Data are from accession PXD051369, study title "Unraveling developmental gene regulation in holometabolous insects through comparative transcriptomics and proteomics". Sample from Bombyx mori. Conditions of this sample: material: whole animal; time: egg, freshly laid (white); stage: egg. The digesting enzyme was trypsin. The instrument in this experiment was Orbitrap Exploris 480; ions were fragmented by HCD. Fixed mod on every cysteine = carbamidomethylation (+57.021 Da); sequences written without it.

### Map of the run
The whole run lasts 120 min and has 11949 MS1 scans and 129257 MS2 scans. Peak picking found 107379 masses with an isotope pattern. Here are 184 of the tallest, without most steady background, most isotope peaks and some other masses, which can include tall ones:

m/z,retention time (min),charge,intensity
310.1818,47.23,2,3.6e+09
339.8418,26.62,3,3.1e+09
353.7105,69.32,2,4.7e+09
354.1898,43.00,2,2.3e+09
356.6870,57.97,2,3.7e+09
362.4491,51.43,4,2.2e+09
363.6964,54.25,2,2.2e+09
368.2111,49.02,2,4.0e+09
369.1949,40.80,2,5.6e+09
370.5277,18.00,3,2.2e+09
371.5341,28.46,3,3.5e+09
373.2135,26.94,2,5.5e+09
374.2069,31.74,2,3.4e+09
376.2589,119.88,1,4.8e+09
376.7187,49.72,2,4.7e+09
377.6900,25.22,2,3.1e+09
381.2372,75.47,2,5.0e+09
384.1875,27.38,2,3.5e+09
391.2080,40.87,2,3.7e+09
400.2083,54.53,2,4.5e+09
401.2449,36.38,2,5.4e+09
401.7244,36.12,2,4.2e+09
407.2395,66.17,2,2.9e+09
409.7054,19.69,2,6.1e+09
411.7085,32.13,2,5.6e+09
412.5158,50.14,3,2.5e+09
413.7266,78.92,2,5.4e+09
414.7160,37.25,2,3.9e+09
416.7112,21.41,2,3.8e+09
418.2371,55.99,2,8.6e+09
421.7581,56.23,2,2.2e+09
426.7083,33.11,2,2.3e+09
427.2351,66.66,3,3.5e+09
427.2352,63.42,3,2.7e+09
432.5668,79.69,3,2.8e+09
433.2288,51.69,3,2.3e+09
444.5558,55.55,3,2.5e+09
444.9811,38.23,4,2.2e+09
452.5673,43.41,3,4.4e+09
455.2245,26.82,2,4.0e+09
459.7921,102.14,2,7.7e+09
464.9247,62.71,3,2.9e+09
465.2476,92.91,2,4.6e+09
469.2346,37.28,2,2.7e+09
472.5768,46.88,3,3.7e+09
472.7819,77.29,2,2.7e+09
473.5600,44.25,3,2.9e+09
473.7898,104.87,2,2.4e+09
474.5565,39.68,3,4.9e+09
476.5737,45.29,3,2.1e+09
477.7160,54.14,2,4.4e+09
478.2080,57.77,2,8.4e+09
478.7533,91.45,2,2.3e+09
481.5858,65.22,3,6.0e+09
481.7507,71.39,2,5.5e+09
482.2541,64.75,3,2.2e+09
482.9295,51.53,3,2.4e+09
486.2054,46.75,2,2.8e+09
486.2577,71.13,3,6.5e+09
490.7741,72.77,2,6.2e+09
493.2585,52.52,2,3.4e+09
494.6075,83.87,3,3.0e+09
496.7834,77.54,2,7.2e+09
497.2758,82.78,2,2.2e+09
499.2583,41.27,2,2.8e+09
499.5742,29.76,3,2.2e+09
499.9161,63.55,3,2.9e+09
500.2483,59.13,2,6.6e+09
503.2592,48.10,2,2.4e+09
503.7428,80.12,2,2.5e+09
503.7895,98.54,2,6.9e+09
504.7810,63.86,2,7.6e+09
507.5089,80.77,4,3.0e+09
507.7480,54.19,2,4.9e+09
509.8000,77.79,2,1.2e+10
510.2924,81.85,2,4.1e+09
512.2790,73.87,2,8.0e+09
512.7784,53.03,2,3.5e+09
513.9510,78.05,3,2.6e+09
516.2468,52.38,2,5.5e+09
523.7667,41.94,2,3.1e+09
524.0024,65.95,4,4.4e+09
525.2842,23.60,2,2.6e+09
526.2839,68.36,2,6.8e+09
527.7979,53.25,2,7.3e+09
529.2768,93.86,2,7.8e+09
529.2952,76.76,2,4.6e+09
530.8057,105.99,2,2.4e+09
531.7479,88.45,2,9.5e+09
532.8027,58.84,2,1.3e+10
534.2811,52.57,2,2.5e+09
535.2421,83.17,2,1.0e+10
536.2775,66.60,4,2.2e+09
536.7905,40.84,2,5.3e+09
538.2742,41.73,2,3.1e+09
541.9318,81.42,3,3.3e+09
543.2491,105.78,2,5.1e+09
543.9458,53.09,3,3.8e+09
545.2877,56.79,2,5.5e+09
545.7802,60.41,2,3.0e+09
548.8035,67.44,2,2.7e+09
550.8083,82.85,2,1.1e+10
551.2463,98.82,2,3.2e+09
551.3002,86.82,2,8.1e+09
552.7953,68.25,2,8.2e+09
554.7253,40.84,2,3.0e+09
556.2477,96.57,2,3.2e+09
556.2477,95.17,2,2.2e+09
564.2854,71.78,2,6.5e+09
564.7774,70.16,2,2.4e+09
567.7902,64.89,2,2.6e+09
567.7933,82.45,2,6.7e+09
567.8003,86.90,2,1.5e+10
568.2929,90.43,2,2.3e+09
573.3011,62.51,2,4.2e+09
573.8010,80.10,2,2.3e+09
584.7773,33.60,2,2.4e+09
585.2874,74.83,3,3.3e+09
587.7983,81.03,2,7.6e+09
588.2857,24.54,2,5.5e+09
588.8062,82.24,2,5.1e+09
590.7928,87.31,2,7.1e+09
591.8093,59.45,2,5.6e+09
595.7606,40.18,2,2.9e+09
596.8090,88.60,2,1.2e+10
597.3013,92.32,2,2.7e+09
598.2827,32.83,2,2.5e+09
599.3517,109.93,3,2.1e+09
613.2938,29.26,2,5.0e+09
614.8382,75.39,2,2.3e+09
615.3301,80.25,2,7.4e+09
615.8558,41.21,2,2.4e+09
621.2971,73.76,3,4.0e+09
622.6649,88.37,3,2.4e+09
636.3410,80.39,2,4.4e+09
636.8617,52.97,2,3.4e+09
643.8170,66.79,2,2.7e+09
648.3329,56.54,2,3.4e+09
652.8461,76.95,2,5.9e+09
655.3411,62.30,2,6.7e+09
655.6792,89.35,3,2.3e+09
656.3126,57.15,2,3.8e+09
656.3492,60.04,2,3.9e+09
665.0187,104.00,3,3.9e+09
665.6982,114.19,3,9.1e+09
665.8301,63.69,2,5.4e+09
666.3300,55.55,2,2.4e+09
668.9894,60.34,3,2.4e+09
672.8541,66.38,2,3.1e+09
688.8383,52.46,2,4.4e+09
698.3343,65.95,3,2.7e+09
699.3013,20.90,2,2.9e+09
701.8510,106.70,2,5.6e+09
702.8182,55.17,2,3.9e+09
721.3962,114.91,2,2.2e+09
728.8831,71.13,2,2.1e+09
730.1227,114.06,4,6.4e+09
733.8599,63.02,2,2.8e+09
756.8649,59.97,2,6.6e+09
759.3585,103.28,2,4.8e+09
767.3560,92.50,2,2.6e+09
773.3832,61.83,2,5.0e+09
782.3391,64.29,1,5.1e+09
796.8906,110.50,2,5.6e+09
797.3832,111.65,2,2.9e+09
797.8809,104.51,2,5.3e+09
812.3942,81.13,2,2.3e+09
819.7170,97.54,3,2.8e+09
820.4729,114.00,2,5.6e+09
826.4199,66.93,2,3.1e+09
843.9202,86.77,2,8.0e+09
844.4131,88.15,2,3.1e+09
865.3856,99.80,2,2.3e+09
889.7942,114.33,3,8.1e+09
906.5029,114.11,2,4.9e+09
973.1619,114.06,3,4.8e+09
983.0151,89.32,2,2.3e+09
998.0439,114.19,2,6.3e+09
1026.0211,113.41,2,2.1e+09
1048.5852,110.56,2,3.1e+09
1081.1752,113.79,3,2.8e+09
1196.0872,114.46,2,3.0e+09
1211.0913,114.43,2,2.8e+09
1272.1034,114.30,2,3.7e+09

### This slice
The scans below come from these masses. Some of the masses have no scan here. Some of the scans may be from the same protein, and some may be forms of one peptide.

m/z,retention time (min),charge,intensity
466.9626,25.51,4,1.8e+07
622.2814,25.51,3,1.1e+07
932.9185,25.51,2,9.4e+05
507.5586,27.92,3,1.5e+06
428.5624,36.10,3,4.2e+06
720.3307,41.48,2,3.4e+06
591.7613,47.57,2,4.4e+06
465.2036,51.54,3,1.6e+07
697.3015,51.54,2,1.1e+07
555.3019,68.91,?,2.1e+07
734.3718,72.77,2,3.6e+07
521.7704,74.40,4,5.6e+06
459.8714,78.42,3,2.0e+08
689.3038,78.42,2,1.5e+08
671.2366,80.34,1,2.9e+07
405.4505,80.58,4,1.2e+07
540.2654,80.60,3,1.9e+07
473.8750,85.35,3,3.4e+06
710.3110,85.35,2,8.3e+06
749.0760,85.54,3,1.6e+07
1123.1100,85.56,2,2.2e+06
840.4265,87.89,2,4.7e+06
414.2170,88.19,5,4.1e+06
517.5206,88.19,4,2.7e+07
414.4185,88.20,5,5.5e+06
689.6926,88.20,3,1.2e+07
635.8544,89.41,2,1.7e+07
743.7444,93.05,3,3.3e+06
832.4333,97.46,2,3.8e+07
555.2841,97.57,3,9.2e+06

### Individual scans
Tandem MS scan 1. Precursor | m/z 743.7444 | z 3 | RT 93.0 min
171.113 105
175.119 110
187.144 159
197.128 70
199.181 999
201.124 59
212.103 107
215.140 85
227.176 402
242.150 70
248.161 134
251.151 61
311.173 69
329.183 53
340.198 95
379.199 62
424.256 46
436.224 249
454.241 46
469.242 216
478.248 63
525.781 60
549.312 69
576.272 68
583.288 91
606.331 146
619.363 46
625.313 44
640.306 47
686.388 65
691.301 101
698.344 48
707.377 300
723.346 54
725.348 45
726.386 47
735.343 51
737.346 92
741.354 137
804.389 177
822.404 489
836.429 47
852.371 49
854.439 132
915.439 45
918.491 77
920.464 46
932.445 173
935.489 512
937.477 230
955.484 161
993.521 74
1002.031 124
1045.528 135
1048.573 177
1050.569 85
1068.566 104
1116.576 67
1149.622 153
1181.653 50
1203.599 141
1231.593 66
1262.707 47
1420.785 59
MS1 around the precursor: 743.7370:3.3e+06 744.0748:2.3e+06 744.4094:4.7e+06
What it could be:
- IIPNKNEGTLTIIDTGIGMTK, 99%
Protein: Heat shock protein 83 (Hsp83, Q9BLC5)
Assigned peaks:
171.113  GI internal
187.144  TL-CO internal
197.128  TL-H2O internal
199.181  a2
212.103  PN internal
215.140  TL internal
227.176  b2
248.161  y2
329.183  TGIG internal
340.198  PNK internal
379.199  y3
436.224  y4
454.241  PNKN internal
549.312  y5
583.288  PNKNE internal
606.331  y6
640.306  PNKNEG internal
707.377  y7
804.389  y8-H2O
822.404  y8
935.489  y9
993.521  y19-NH3++
1002.031  y19++
1048.573  y10
1149.622  y11
1181.653  b11
1262.707  y12
1420.785  y14

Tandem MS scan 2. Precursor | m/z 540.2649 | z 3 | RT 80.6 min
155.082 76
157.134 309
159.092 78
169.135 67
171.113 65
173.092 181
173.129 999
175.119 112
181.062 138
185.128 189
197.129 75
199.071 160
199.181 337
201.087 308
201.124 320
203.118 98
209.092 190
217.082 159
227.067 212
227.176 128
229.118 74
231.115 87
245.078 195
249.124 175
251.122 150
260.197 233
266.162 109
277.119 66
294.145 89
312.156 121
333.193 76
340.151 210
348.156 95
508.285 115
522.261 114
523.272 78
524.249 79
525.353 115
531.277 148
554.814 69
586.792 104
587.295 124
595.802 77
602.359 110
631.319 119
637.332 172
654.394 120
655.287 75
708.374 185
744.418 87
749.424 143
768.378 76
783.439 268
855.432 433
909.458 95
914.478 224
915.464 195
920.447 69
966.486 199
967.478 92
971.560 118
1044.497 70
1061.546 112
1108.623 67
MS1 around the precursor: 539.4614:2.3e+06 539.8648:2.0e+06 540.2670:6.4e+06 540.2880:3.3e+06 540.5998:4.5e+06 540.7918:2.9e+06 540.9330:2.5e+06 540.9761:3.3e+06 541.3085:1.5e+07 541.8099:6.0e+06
What it could be:
- EDLAEFMEEHKIK, 99%
Protein: Heat shock protein 83 (Hsp83, Q9BLC5)
Assigned peaks:
217.082  a2
227.067  b2-H2O
245.078  b2
260.197  y2
340.151  b3-H2O
348.156  AEF internal
524.249  EEHK internal
525.353  y4
531.277  y8++
586.792  y9-H2O++
587.295  y9-H2O++ isotope
595.802  y9++
631.319  y10++
654.394  y5
783.439  y6
914.478  y7
1061.546  y8

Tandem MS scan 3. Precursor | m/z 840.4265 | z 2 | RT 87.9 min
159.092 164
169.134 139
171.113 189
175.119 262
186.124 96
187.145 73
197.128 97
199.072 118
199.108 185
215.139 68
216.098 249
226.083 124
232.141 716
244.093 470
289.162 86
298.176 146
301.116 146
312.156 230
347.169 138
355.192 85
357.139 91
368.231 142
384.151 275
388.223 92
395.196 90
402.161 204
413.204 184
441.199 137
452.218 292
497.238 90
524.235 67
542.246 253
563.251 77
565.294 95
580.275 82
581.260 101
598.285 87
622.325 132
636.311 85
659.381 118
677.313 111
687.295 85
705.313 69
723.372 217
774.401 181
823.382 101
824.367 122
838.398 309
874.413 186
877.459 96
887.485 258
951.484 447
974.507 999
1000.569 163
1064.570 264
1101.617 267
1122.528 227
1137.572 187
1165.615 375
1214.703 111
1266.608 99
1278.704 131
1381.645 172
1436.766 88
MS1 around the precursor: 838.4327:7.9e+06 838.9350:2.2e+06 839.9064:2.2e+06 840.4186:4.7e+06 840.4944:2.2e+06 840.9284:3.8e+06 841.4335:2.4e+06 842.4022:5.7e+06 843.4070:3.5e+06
What it could be:
- NEGTLTIIDTGIGM(+15.99)TK, 99%
Protein: Heat shock protein 83 (Hsp83, Q9BLC5)
Assigned peaks:
216.098  a2
226.083  b2-H2O
244.093  b2
301.116  b3
384.151  b4-H2O
388.223  y4-CH4SO
395.196  y3
402.161  b4
452.218  y4
497.238  b5-H2O
598.285  b6-H2O
622.325  y6
723.372  y7
774.401  y15-H2O++
838.398  y8
887.485  y9-CH4SO
951.484  y9
1000.569  y10-CH4SO
1064.570  y10
1101.617  y11-CH4SO
1165.615  y11
1214.703  y12-CH4SO
1278.704  y12
1436.766  y14

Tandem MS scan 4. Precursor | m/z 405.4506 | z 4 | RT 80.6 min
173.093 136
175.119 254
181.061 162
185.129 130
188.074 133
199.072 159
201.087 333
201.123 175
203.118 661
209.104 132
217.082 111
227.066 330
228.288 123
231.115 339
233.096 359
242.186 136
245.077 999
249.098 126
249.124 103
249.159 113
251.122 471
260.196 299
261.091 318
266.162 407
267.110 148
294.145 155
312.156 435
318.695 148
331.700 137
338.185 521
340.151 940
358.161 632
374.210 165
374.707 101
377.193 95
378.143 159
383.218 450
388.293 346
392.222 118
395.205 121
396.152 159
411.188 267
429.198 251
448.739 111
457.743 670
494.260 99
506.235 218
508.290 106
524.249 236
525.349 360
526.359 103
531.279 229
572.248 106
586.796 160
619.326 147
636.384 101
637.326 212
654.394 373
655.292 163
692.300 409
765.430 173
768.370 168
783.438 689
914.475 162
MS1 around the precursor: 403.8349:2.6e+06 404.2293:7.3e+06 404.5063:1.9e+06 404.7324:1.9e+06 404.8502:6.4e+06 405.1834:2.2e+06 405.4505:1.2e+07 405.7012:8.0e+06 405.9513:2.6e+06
Same neutral mass as scan 2, at another charge and at about the same time. Shared peaks include scan 2's b2, y2, y4, y5, y6, y7 and y8++.
What it could be:
- EDLAEFMEEHKIK, 99%
Protein: Heat shock protein 83 (Hsp83, Q9BLC5)
Assigned peaks:
173.093  AE-CO internal
185.129  LA internal
201.087  AE internal
217.082  a2
227.066  b2-H2O
233.096  ME-CO internal
242.186  y2-H2O
245.077  b2
249.098  EH-H2O internal
260.196  y2
261.091  ME internal
266.162  HK internal
267.110  EH internal
318.695  y5-H2O++
340.151  b3-H2O
358.161  b3
377.193  EHK-H2O internal
378.143  EEH-H2O internal
383.218  y6-H2O++
388.293  y3
392.222  y6++
395.205  EHK internal
396.152  EEH internal
411.188  b4-H2O
429.198  b4
448.739  y7-H2O++
457.743  y7++
508.290  EHKI internal
524.249  EEHK internal
525.349  y4
531.279  y8++
586.796  y9-H2O++
636.384  y5-H2O
654.394  y5
765.430  y6-H2O
783.438  y6
914.475  y7

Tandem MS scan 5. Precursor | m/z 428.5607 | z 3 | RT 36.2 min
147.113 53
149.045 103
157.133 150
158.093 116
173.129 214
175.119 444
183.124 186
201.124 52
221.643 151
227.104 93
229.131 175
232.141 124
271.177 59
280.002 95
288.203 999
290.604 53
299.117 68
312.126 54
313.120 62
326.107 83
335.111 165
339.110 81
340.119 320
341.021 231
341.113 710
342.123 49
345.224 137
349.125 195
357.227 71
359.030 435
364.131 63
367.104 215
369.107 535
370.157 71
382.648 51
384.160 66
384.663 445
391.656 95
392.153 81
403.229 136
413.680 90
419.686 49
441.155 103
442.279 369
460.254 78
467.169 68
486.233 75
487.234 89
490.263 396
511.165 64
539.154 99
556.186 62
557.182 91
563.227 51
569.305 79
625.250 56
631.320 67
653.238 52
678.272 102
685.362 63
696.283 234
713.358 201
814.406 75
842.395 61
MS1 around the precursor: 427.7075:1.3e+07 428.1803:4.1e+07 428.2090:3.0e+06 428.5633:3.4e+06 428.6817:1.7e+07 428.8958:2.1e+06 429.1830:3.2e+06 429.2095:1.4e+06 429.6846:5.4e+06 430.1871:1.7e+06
What it could be:
- TVRPDSGEPLGR, 99%
Protein: Heat shock protein 83 (Hsp83, Q9BLC5)
Assigned peaks:
158.093  y1-NH3
173.129  a2
175.119  y1
201.124  b2
221.643  y4++
232.141  y2
345.224  y3
357.227  b3
442.279  y4
569.305  b5
685.362  a7
713.358  b7
814.406  a8
842.395  b8

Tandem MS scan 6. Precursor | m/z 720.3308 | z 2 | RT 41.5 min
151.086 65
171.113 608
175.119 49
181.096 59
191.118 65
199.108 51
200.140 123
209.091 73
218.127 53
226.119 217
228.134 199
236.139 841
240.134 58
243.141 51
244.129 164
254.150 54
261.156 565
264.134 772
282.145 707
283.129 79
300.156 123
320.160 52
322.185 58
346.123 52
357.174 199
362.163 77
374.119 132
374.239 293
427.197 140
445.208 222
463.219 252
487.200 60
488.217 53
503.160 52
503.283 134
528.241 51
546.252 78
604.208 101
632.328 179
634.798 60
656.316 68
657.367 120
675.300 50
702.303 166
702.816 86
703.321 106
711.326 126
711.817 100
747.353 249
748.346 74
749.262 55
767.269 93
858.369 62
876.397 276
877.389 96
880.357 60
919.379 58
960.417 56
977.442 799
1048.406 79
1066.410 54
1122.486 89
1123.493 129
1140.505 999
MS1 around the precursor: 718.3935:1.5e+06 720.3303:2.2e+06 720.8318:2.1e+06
What it could be:
- (+42.01)-EKYTEDEELNK, 90%
Protein: Heat shock protein 83 (Hsp83, Q9BLC5)
Assigned peaks:
200.140  LN-CO internal
228.134  LN internal
244.129  y2-NH3
261.156  y2
282.145  b2-H2O
283.129  b2-NH3
300.156  b2
346.123  TED internal
357.174  ELN internal
374.119  EDE internal
374.239  y3
445.208  b3-H2O
463.219  b3
503.160  EDEE internal
503.283  y4
546.252  b4-H2O
632.328  y5
634.798  y10++
675.300  b5-H2O
711.326  parent-H2O++
711.817  parent-NH3++
747.353  y6
876.397  y7
960.417  y8-NH3
977.442  y8
1048.406  b8-H2O
1122.486  y9-H2O
1140.505  y9

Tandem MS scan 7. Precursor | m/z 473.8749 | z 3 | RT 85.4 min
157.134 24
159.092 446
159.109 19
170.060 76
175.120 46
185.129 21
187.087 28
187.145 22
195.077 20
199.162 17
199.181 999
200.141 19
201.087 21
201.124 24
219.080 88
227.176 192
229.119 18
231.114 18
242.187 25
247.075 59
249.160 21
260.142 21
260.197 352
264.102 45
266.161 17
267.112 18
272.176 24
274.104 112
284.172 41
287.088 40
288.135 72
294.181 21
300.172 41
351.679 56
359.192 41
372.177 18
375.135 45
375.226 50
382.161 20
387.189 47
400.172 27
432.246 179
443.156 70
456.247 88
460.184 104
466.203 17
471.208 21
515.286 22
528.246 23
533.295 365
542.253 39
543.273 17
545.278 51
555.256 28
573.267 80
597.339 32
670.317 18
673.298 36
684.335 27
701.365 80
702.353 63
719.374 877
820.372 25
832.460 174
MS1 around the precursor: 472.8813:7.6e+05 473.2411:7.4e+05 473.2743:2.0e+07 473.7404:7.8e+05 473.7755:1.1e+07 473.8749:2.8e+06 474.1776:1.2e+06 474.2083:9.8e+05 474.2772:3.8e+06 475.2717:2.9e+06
What it could be:
- (+42.01)-EDLAEFMEEHK, 35%
Protein: Heat shock protein 83 (Hsp83, Q9BLC5), if the peptide is right
Assigned peaks:
266.161  y2-H2O
284.172  y2
287.088  b2
372.177  a3
382.161  b3-H2O
400.172  b3
466.203  y7-H2O++
471.208  b4
542.253  y4
673.298  y5
820.372  y6

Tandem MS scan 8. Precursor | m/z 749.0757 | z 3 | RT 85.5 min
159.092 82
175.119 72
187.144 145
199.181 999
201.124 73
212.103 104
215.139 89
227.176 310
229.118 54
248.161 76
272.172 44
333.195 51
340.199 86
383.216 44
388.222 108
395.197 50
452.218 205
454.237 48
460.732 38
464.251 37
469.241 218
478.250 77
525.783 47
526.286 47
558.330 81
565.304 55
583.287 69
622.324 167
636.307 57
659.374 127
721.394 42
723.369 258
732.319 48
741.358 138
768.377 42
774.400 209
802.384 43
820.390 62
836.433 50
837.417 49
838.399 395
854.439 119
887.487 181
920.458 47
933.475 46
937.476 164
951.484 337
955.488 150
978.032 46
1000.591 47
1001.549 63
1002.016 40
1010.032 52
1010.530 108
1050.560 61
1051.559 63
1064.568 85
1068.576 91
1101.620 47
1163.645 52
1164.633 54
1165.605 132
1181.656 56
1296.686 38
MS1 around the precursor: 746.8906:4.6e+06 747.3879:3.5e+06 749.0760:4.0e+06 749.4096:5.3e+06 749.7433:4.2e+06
Against scan 1, this peptide measures about 15.99 Da heavier. Recurring here: scan 1's b2, b11 and y2. Moved by the same mass: that scan's y3 to 395.197, y4 to 452.218, y5 to 565.304, y6 to 622.324, y7 to 723.369.
What it could be:
- IIPNKNEGTLTIIDTGIGM(+15.99)TK, 99%
Protein: Heat shock protein 83 (Hsp83, Q9BLC5)
Assigned peaks:
187.144  TL-CO internal
199.181  a2
201.124  ID-CO internal
212.103  PN internal
215.139  TL internal
227.176  b2
229.118  ID internal
248.161  y2
340.199  PNK internal
388.222  y4-CH4SO
395.197  y3
452.218  y4
565.304  y5
583.287  PNKNE internal
622.324  y6
659.374  y7-CH4SO
723.369  y7
774.400  y15-H2O++
820.390  y8-H2O
838.399  y8
887.487  y9-CH4SO
933.475  y9-H2O
951.484  y9
978.032  y19-CH4SO++
1010.032  y19++
1010.530  y19++ isotope
1064.568  y10
1101.620  y11-CH4SO
1163.645  b11-H2O
1164.633  b11-NH3
1181.656  b11

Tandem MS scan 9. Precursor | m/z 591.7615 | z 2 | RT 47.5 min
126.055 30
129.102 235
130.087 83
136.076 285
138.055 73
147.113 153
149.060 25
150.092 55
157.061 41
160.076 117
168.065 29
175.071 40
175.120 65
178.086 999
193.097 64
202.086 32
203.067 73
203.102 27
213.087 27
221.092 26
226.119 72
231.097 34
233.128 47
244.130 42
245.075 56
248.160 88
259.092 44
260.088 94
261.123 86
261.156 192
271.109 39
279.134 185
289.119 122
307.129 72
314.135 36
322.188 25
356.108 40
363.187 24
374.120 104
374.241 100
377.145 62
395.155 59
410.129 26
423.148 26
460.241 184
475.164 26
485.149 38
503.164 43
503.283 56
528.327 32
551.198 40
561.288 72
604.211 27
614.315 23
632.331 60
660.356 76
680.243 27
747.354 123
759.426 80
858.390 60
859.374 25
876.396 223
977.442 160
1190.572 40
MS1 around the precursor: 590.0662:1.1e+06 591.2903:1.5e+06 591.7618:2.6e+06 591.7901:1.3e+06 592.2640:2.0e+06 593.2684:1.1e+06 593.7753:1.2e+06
Compared with scan 6, this peptide measures about 257.14 Da lighter. Shared peaks include that scan's y2, y3, y4, y5, y6, y7 and y8.
What it could be:
- (+42.01)-YTEDEELNK, 85%
Protein: Heat shock protein 83 (Hsp83, Q9BLC5)
Assigned peaks:
129.102  y1-H2O
130.087  y1-NH3
136.076  imm. Y
147.113  y1
178.086  a1
203.102  TE-CO internal
213.087  TE-H2O internal
231.097  TE internal
244.130  y2-NH3
259.092  EE internal
261.156  y2
279.134  a2
289.119  b2-H2O
307.129  b2
356.108  EDE-H2O internal
374.120  EDE internal
374.241  y3
503.164  EDEE internal
503.283  y4
551.198  b4
614.315  y5-H2O
632.331  y5
680.243  b5
747.354  y6
858.390  y7-H2O
859.374  y7-NH3
876.396  y7
977.442  y8

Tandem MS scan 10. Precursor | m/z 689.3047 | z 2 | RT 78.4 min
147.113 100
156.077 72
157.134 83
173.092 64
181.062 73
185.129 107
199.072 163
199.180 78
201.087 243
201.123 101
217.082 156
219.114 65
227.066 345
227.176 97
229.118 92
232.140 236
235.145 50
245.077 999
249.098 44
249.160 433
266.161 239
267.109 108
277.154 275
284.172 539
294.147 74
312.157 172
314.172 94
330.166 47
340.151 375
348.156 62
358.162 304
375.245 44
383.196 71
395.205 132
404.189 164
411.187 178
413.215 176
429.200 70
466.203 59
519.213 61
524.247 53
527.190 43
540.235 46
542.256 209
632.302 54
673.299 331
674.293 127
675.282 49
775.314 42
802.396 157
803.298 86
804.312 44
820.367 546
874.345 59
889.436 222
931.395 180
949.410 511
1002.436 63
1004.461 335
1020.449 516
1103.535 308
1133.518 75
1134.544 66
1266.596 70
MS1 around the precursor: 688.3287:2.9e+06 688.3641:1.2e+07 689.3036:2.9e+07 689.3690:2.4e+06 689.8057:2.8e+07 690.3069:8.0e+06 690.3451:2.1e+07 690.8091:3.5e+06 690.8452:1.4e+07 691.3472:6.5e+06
Against scan 2, this peptide measures about 241.18 Da lighter. Shared peaks include scan 2's b2. Shifted by that mass: that scan's y4 to 284.172 (y2 here), y5 to 413.215 (y3 here), y6 to 542.256 (y4 here), y7 to 673.299 (y5 here), y8 to 820.367 (y6 here).
What it could be:
- EDLAEFMEEHK, 99%
Protein: Heat shock protein 83 (Hsp83, Q9BLC5)
Assigned peaks:
147.113  y1
157.134  LA-CO internal
173.092  AE-CO internal
185.129  LA internal
201.087  AE internal
201.123  DL-CO internal
217.082  a2
227.066  b2-H2O
229.118  DL internal
245.077  b2
249.098  EH-H2O internal
266.161  y2-H2O
267.109  EH internal
284.172  y2
314.172  LAE internal
330.166  a3
340.151  b3-H2O
348.156  AEF internal
358.162  b3
395.205  y3-H2O
411.187  b4-H2O
413.215  y3
429.200  b4
466.203  y7-H2O++
524.247  y4-H2O
527.190  MEEH internal
540.235  b5-H2O
542.256  y4
673.299  y5
820.367  y6
931.395  y7-H2O
949.410  y7
1002.436  y8-H2O
1020.449  y8

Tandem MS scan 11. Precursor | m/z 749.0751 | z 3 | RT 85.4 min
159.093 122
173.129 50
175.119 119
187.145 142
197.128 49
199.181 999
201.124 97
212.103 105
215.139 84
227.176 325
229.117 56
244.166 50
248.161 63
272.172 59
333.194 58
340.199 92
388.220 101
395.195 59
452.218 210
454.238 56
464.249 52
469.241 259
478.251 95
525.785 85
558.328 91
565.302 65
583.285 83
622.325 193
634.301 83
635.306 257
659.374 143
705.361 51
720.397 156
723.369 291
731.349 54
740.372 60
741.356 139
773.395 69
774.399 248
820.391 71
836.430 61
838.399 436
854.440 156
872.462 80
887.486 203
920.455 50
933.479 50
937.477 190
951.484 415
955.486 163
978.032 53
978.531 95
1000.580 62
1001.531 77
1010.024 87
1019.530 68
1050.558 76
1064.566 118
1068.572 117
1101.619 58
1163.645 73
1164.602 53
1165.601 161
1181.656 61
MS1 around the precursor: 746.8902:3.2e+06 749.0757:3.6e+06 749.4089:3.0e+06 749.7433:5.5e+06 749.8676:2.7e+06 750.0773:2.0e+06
Same precursor as scan 8 and at about the same time. Shared peaks include scan 8's y4, y5, y6, y7, y8, y9, y10 and y19++.
What it could be:
- IIPNKNEGTLTIIDTGIGM(+15.99)TK, 99%
Protein: Heat shock protein 83 (Hsp83, Q9BLC5)
Assigned peaks:
187.145  TL-CO internal
197.128  TL-H2O internal
199.181  a2
201.124  ID-CO internal
212.103  PN internal
215.139  TL internal
227.176  b2
229.117  ID internal
248.161  y2
340.199  PNK internal
388.220  y4-CH4SO
395.195  y3
452.218  y4
454.238  PNKN internal
558.328  y6-CH4SO
565.302  y5
583.285  PNKNE internal
622.325  y6
659.374  y7-CH4SO
705.361  y7-H2O
723.369  y7
774.399  y15-H2O++
820.391  y8-H2O
838.399  y8
887.486  y9-CH4SO
933.479  y9-H2O
951.484  y9
978.032  y19-CH4SO++
978.531  y19-CH4SO++ isotope
1010.024  y19++
1064.566  y10
1101.619  y11-CH4SO
1163.645  b11-H2O
1181.656  b11

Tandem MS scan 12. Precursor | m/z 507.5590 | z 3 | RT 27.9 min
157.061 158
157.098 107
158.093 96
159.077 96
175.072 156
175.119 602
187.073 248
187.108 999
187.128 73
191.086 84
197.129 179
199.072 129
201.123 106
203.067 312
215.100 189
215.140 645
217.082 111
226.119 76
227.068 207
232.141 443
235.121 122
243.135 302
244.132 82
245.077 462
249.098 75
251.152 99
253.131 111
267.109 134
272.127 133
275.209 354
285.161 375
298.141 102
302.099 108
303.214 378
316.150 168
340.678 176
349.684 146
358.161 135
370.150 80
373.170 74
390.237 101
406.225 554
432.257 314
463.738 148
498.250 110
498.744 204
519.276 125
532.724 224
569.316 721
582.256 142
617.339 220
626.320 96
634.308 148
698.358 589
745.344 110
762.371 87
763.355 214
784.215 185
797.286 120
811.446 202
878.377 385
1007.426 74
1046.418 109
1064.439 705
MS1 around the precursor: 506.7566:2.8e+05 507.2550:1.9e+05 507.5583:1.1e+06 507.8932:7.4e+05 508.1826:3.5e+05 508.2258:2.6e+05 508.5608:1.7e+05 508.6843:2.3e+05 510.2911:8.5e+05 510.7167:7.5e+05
What it could be:
- IEDVGEDEDEDKK, 99%
Protein: Heat shock protein 83 (Hsp83, Q9BLC5)
Assigned peaks:
187.108  y3-NH3++
215.140  a2
243.135  b2
272.127  DVG internal
275.209  y2
302.099  GED internal
358.161  b3
373.170  y6-H2O++
390.237  y3
519.276  y4
532.724  y9++
582.256  y10++
634.308  y5
745.344  y6-H2O
763.355  y6
878.377  y7
1007.426  y8
1046.418  y9-H2O
1064.439  y9

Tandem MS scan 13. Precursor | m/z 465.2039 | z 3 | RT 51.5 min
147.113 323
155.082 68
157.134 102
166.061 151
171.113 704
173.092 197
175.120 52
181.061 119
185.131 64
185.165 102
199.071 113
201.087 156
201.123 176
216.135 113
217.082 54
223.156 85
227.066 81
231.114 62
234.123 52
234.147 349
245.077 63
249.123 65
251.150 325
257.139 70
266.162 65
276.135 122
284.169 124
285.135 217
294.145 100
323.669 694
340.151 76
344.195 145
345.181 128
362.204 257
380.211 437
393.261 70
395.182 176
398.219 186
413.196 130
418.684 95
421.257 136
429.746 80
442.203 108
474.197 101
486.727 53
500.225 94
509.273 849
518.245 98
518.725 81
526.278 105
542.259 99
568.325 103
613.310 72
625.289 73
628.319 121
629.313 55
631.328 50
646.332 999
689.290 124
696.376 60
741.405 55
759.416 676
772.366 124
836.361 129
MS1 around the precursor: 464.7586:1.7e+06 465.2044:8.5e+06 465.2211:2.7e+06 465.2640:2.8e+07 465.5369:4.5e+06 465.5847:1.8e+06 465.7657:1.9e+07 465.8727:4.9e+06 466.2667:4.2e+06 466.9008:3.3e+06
Compared with scan 10, the neutral mass is about 16.00 Da heavier. The peaks in common include that scan's b2, y1, y2 and y4. Moved by the same mass: scan 10's y5 to 689.290, y6 to 836.361.
What it could be:
- EDLAEFM(+15.99)EEHK, 90%
Protein: Heat shock protein 83 (Hsp83, Q9BLC5)
Assigned peaks:
147.113  y1
217.082  a2
227.066  b2-H2O
245.077  b2
266.162  y2-H2O
284.169  y2
340.151  b3-H2O
418.684  y6++
474.197  y7-H2O++
486.727  y8-CH4SO++
518.725  y8++
542.259  y4
689.290  y5
772.366  y6-CH4SO
836.361  y6

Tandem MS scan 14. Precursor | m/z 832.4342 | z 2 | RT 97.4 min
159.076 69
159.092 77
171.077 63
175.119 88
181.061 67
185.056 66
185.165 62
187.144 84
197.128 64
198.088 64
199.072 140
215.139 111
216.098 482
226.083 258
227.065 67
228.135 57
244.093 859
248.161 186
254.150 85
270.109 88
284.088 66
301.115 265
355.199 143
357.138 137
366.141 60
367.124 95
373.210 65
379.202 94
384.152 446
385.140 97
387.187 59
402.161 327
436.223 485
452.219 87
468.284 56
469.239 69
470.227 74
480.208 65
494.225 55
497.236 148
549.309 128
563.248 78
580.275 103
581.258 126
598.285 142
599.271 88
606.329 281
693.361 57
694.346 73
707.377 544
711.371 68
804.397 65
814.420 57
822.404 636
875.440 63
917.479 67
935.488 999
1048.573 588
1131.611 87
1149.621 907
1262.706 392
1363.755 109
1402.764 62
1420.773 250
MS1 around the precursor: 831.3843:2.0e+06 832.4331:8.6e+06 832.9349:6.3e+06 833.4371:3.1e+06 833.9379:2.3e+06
Relative to scan 3, the neutral mass is about 15.98 Da lighter. The peaks in common include that scan's b2, b3 and b4. Moved by the same mass: that scan's y3 to 379.202, y4 to 436.223, y6 to 606.329, y7 to 707.377, y8 to 822.404.
What it could be:
- NEGTLTIIDTGIGMTK, 99%
Protein: Heat shock protein 83 (Hsp83, Q9BLC5)
Assigned peaks:
159.076  GT internal
187.144  TL-CO internal
197.128  TL-H2O internal
215.139  TL internal
216.098  a2
226.083  b2-H2O
227.065  b2-NH3
228.135  GIG internal
244.093  b2
248.161  y2
284.088  b3-NH3
301.115  b3
373.210  GTLT internal
379.202  y3
384.152  b4-H2O
385.140  b4-NH3
387.187  IDTG internal
402.161  b4
436.223  y4
497.236  b5-H2O
549.309  y5
598.285  b6-H2O
599.271  b6-NH3
606.329  y6
707.377  y7
711.371  b7-H2O
804.397  y8-H2O
822.404  y8
917.479  y9-H2O
935.488  y9
1048.573  y10
1131.611  y11-H2O
1149.621  y11
1262.706  y12
1363.755  y13
1402.764  y14-H2O
1420.773  y14

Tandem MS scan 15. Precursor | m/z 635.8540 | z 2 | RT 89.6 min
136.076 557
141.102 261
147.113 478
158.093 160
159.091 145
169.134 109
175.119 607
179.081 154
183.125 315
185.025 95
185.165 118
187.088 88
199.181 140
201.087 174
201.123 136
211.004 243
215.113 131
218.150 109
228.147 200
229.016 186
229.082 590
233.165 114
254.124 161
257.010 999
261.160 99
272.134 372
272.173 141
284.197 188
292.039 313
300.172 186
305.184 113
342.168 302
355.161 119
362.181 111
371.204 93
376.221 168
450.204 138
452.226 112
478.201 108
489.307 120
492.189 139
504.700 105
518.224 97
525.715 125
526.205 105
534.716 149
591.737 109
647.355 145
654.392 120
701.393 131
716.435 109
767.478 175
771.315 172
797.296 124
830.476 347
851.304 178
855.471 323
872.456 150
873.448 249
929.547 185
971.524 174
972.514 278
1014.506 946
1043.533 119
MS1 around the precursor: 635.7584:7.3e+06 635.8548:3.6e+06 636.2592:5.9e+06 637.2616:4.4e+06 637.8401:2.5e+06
What it could be:
- (+42.01)-ADLVNNLGTIAK, 80%
Protein: Heat shock protein 83 (Hsp83, Q9BLC5), if the peptide is right
Assigned peaks:
147.113  y1
201.087  a2
201.123  y2-NH3
218.150  y2
229.082  b2
342.168  b3
489.307  y5
716.435  y7
830.476  y8
929.547  y9

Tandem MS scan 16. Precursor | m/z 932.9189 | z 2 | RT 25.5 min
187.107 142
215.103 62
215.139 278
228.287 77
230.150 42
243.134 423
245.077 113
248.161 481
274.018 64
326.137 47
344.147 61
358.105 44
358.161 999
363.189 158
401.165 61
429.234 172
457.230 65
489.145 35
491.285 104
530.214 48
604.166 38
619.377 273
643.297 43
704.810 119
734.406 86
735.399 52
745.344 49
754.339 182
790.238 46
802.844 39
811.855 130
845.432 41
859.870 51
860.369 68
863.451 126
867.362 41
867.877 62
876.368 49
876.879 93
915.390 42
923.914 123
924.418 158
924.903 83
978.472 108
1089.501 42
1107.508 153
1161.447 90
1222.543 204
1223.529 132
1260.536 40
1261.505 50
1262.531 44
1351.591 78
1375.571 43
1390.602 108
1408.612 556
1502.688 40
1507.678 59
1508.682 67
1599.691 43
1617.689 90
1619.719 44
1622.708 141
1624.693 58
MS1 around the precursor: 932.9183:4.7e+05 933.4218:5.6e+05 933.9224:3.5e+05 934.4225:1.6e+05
Compared with scan 12, the neutral mass is about 344.17 Da heavier. The peaks in common include that scan's b2 and b3. Moved by the same mass: scan 12's y2 to 619.377 (y5 here), y3 to 734.406 (y6 here), y4 to 863.451 (y7 here), y5 to 978.472 (y8 here), y6 to 1107.508 (y9 here).
What it could be:
- IEDVGEDEDEDKKDTK, 99%
Protein: Heat shock protein 83 (Hsp83, Q9BLC5)
Assigned peaks:
187.107  DV-CO internal
215.103  DV internal
215.139  a2
230.150  y2-H2O
243.134  b2
245.077  ED internal
248.161  y2
326.137  EDV-H2O internal
344.147  EDV internal
358.161  b3
363.189  y3
401.165  EDVG internal
429.234  a4
457.230  b4
489.145  EDED internal
491.285  y4
619.377  y5
643.297  b6
704.810  y12++
734.406  y6
745.344  y13-H2O++
754.339  y13++
802.844  y14-H2O++
811.855  y14++
845.432  y7-H2O
859.870  b15++
860.369  b15++ isotope
863.451  y7
867.362  y15-H2O++
867.877  y15-NH3++
876.368  y15++
923.914  parent-H2O++
924.418  parent-NH3++
978.472  y8
1089.501  y9-H2O
1107.508  y9
1222.543  y10
1351.591  y11
1390.602  y12-H2O
1408.612  y12
1507.678  y13
1508.682  y13 isotope
1617.689  b14
1622.708  y14

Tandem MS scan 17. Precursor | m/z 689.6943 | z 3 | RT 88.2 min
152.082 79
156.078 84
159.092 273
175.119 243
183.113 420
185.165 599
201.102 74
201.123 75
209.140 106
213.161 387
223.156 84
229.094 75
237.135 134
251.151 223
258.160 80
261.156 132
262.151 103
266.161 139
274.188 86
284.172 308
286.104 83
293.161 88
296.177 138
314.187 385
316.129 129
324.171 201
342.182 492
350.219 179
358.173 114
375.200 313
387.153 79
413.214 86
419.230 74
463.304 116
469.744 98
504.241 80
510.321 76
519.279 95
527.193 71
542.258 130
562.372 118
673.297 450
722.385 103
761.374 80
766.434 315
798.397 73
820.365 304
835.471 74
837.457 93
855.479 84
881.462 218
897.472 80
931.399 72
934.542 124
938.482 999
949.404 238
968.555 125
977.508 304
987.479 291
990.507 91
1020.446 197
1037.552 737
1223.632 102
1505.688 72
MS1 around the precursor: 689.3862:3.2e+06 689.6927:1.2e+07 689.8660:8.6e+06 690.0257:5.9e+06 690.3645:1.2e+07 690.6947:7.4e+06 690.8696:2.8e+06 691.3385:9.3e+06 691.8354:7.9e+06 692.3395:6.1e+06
Compared with scan 10, the neutral mass is about 689.47 Da heavier. Recurring here: that scan's y2, y3, y4, y5, y6, y7 and y8. Moved by the same mass: that scan's b2 to 934.542 (b8 here).
What it could be:
- IVLHVKEDLAEFMEEHK, 99%
Protein: Heat shock protein 83 (Hsp83, Q9BLC5)
Assigned peaks:
185.165  a2
213.161  b2
266.161  y2-H2O
284.172  y2
350.219  VLH internal
413.214  y3
463.304  b4
527.193  MEEH internal
542.258  y4
562.372  b5
673.297  y5
820.365  y6
931.399  y7-H2O
934.542  b8
949.404  y7
1020.446  y8
1505.688  y12

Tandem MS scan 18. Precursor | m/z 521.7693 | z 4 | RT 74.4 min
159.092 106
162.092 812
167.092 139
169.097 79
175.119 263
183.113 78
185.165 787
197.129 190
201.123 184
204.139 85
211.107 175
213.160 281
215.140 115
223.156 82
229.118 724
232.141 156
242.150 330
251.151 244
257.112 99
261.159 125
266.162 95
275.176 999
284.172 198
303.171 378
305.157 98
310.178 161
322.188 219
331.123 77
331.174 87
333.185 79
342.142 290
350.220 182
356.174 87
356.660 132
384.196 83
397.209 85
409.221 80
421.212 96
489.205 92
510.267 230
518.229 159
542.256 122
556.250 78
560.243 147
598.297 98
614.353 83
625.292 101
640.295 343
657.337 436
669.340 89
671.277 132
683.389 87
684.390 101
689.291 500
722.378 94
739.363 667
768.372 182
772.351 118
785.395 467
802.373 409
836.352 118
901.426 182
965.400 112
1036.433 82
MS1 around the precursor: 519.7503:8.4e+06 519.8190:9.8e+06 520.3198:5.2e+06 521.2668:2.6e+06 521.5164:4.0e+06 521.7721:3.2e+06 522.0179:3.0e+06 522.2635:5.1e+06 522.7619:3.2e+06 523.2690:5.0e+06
What it could be:
- IVLHVKEDLAEFM(+15.99)EEHK at M+1, 99%
Protein: Heat shock protein 83 (Hsp83, Q9BLC5)
Assigned peaks:
185.165  a2
213.160  b2
266.162  y2-H2O
284.172  y2
350.220  VLH internal
542.256  y4
625.292  y5-CH4SO
657.337  y16+++
671.277  y5-H2O
689.291  y5
802.373  y13-NH3++
836.352  y6
965.400  y7
1036.433  y8

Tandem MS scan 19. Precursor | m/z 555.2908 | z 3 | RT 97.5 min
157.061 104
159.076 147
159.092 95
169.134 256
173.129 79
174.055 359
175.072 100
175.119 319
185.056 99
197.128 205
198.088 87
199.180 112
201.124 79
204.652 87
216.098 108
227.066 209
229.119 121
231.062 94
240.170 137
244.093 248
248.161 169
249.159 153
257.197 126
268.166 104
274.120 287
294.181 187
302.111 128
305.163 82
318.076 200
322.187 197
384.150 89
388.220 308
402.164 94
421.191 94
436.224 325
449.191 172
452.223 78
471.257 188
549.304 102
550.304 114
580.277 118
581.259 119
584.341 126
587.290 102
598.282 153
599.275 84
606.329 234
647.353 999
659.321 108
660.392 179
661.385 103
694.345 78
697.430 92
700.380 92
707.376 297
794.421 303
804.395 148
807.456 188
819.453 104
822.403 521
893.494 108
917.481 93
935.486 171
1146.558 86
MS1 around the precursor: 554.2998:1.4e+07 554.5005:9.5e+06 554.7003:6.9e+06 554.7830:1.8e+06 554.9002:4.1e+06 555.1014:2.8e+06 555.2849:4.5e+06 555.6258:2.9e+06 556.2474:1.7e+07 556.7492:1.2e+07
Same neutral mass as scan 14, at another charge and at about the same time. Recurring here: scan 14's b4, y2, y4, y5, y6, y7, y8 and y9.
What it could be:
- NEGTLTIIDTGIGMTK, 99%
Protein: Heat shock protein 83 (Hsp83, Q9BLC5)
Assigned peaks:
216.098  a2
227.066  b2-NH3
244.093  b2
248.161  y2
384.150  b4-H2O
402.164  b4
436.224  y4
549.304  y5
598.282  b6-H2O
599.275  b6-NH3
606.329  y6
707.376  y7
804.395  y8-H2O
822.403  y8
917.481  y9-H2O
935.486  y9

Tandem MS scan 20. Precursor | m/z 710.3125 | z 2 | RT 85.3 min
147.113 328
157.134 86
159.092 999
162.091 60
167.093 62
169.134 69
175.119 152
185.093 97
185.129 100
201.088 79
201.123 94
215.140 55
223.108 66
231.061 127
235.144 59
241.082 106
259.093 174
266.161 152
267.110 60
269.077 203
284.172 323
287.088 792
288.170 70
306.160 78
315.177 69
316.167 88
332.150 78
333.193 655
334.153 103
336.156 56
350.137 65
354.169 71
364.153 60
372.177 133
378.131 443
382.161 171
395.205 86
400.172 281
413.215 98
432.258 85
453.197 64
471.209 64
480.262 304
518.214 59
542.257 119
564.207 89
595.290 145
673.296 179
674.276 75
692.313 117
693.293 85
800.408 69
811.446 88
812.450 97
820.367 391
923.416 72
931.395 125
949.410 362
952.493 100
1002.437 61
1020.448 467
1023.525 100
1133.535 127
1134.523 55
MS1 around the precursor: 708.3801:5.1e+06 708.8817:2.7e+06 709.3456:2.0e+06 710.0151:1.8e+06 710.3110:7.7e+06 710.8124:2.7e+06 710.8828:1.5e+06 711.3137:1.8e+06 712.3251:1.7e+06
Relative to scan 10, the neutral mass is about 42.02 Da heavier. The peaks in common include scan 10's y1, y2, y3, y4, y5, y6, y7 and y8. Moved by the same mass: that scan's b2 to 287.088, b3 to 400.172, b4 to 471.209.
What it could be:
- (+42.01)-EDLAEFMEEHK, 75%
Protein: Heat shock protein 83 (Hsp83, Q9BLC5), if the peptide is right
Assigned peaks:
147.113  y1
157.134  LA-CO internal
185.129  LA internal
201.088  AE internal
259.093  a2
266.161  y2-H2O
267.110  EH internal
269.077  b2-H2O
284.172  y2
287.088  b2
372.177  a3
382.161  b3-H2O
395.205  y3-H2O
400.172  b3
413.215  y3
453.197  b4-H2O
471.209  b4
542.257  y4
673.296  y5
820.367  y6
931.395  y7-H2O
949.410  y7
1002.437  y8-H2O
1020.448  y8
1133.535  y9

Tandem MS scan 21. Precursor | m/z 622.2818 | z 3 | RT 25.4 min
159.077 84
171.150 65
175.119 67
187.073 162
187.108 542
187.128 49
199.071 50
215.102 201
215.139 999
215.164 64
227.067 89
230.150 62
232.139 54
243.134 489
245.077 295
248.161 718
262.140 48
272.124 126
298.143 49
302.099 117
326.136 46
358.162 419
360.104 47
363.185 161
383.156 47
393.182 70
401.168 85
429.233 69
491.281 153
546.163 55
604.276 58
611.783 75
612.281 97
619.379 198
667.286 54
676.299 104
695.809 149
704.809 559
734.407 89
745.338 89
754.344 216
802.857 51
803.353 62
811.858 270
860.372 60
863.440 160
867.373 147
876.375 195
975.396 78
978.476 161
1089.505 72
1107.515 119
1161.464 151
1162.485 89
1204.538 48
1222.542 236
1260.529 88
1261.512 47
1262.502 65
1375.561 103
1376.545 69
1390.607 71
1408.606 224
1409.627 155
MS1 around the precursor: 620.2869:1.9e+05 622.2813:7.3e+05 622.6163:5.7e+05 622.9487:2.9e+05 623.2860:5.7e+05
Same neutral mass as scan 16, in a different charge state and at about the same time. The peaks in common include scan 16's y8, y9, y10, y12, y12++, y13++, y14++ and y15++.
What it could be:
- IEDVGEDEDEDKKDTK, 99%
Protein: Heat shock protein 83 (Hsp83, Q9BLC5)
Assigned peaks:
159.077  GE-CO internal
187.073  GE internal
187.108  DV-CO internal
215.102  DV internal
215.139  a2
227.067  ED-H2O internal
230.150  y2-H2O
243.134  b2
245.077  ED internal
248.161  y2
272.124  DVG internal
302.099  GED internal
358.162  b3
360.104  DED internal
363.185  y3
401.168  EDVG internal
491.281  y4
611.783  y10++
612.281  y10++ isotope
619.379  y5
667.286  y11-H2O++
676.299  y11++
695.809  y12-H2O++
704.809  y12++
734.407  y6
745.338  y13-H2O++
754.344  y13++
802.857  y14-H2O++
803.353  y14-NH3++
811.858  y14++
863.440  y7
867.373  y15-H2O++
876.375  y15++
978.476  y8
1089.505  y9-H2O
1107.515  y9
1204.538  y10-H2O
1222.542  y10
1390.607  y12-H2O
1408.606  y12

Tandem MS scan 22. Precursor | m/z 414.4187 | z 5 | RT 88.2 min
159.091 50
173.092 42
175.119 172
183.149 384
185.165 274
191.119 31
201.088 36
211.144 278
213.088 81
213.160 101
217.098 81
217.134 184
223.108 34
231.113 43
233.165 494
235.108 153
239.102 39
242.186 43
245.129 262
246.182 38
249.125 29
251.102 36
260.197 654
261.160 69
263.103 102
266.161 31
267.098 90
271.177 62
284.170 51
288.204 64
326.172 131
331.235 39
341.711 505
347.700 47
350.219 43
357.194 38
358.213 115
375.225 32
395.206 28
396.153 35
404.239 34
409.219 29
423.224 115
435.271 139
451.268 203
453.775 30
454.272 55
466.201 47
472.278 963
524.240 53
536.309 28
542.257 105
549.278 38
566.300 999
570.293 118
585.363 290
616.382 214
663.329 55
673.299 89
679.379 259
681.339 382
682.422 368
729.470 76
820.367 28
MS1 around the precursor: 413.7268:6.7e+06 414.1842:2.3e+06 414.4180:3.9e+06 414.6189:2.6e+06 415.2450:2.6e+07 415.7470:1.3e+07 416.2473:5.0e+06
What it could be:
- IVLHVKEDLAEFMEEHK at M+1, 85%
Protein: Heat shock protein 83 (Hsp83, Q9BLC5)
Assigned peaks:
185.165  a2
213.160  b2
266.161  y2-H2O
284.170  y2
395.206  y3-H2O
466.201  y7-H2O++
542.257  y4
673.299  y5
820.367  y6

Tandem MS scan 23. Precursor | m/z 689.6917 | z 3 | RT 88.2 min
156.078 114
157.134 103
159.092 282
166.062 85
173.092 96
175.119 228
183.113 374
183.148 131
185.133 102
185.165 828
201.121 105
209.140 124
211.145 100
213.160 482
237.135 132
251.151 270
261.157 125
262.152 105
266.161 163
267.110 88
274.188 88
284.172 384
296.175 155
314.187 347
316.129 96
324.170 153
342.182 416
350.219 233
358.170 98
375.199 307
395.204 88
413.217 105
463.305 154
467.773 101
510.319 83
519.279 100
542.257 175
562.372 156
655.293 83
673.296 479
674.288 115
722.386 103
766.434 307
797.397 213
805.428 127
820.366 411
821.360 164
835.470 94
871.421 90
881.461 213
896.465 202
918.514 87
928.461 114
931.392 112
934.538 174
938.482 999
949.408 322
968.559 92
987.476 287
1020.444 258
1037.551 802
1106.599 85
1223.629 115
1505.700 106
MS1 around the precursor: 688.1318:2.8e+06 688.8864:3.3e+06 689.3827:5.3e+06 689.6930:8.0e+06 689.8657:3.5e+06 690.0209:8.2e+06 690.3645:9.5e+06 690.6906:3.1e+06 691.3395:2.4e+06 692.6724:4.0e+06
Same precursor as scan 17 and at about the same time. Shared peaks include that scan's y2, y3, y4, y5, y6, y7, y8 and y12.
What it could be:
- IVLHVKEDLAEFMEEHK, 99%
Protein: Heat shock protein 83 (Hsp83, Q9BLC5)
Assigned peaks:
185.165  a2
213.160  b2
266.161  y2-H2O
284.172  y2
350.219  VLH internal
395.204  y3-H2O
413.217  y3
463.305  b4
467.773  b8++
542.257  y4
562.372  b5
655.293  y5-H2O
673.296  y5
820.366  y6
871.421  y14++
931.392  y7-H2O
934.538  b8
949.408  y7
1020.444  y8
1505.700  y12

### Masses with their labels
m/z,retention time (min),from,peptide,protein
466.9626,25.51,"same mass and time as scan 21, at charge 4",IEDVGEDEDEDKKDTK,Hsp83
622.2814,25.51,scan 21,IEDVGEDEDEDKKDTK,Hsp83
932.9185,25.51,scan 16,IEDVGEDEDEDKKDTK,Hsp83
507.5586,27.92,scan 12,IEDVGEDEDEDKK,Hsp83
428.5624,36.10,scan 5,TVRPDSGEPLGR,Hsp83
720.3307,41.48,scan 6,(+42.01)-EKYTEDEELNK,Hsp83
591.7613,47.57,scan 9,(+42.01)-YTEDEELNK,Hsp83
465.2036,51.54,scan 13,EDLAEFM(+15.99)EEHK,Hsp83
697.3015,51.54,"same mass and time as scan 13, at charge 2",EDLAEFM(+15.99)EEHK,Hsp83
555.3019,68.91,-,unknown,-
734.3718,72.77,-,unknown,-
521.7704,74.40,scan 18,IVLHVKEDLAEFM(+15.99)EEHK at M+1,Hsp83
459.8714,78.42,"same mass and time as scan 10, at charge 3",EDLAEFMEEHK,Hsp83
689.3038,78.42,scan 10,EDLAEFMEEHK,Hsp83
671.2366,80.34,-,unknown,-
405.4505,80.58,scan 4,EDLAEFMEEHKIK,Hsp83
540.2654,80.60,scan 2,EDLAEFMEEHKIK,Hsp83
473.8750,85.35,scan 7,(+42.01)-EDLAEFMEEHK (only a guess),"Hsp83, if the peptide is right"
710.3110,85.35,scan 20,(+42.01)-EDLAEFMEEHK (uncertain),"Hsp83, if the peptide is right"
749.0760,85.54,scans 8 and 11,IIPNKNEGTLTIIDTGIGM(+15.99)TK,Hsp83
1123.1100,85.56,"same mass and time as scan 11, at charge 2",IIPNKNEGTLTIIDTGIGM(+15.99)TK,Hsp83
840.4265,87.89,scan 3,NEGTLTIIDTGIGM(+15.99)TK,Hsp83
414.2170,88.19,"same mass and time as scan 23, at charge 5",IVLHVKEDLAEFMEEHK,Hsp83
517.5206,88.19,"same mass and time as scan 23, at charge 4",IVLHVKEDLAEFMEEHK,Hsp83
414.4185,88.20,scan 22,IVLHVKEDLAEFMEEHK at M+1,Hsp83
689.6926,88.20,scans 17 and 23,IVLHVKEDLAEFMEEHK,Hsp83
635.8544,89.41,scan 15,(+42.01)-ADLVNNLGTIAK (uncertain),"Hsp83, if the peptide is right"
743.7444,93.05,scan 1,IIPNKNEGTLTIIDTGIGMTK,Hsp83
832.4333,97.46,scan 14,NEGTLTIIDTGIGMTK,Hsp83
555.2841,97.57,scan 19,NEGTLTIIDTGIGMTK,Hsp83

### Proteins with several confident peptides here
- Scans 1, 2, 3, 4, 5, 6, 8, 9, 10, 11, 12, 13, 14, 16, 17, 18, 19, 21, 22 and 23: 10 peptides of Heat shock protein 83 (Hsp83, Q9BLC5). These scans cover residues 75-95, 166-177, 181-199, 244-259 and 267-277 of its 716 residues. Scans 7, 15 and 20 may belong here too.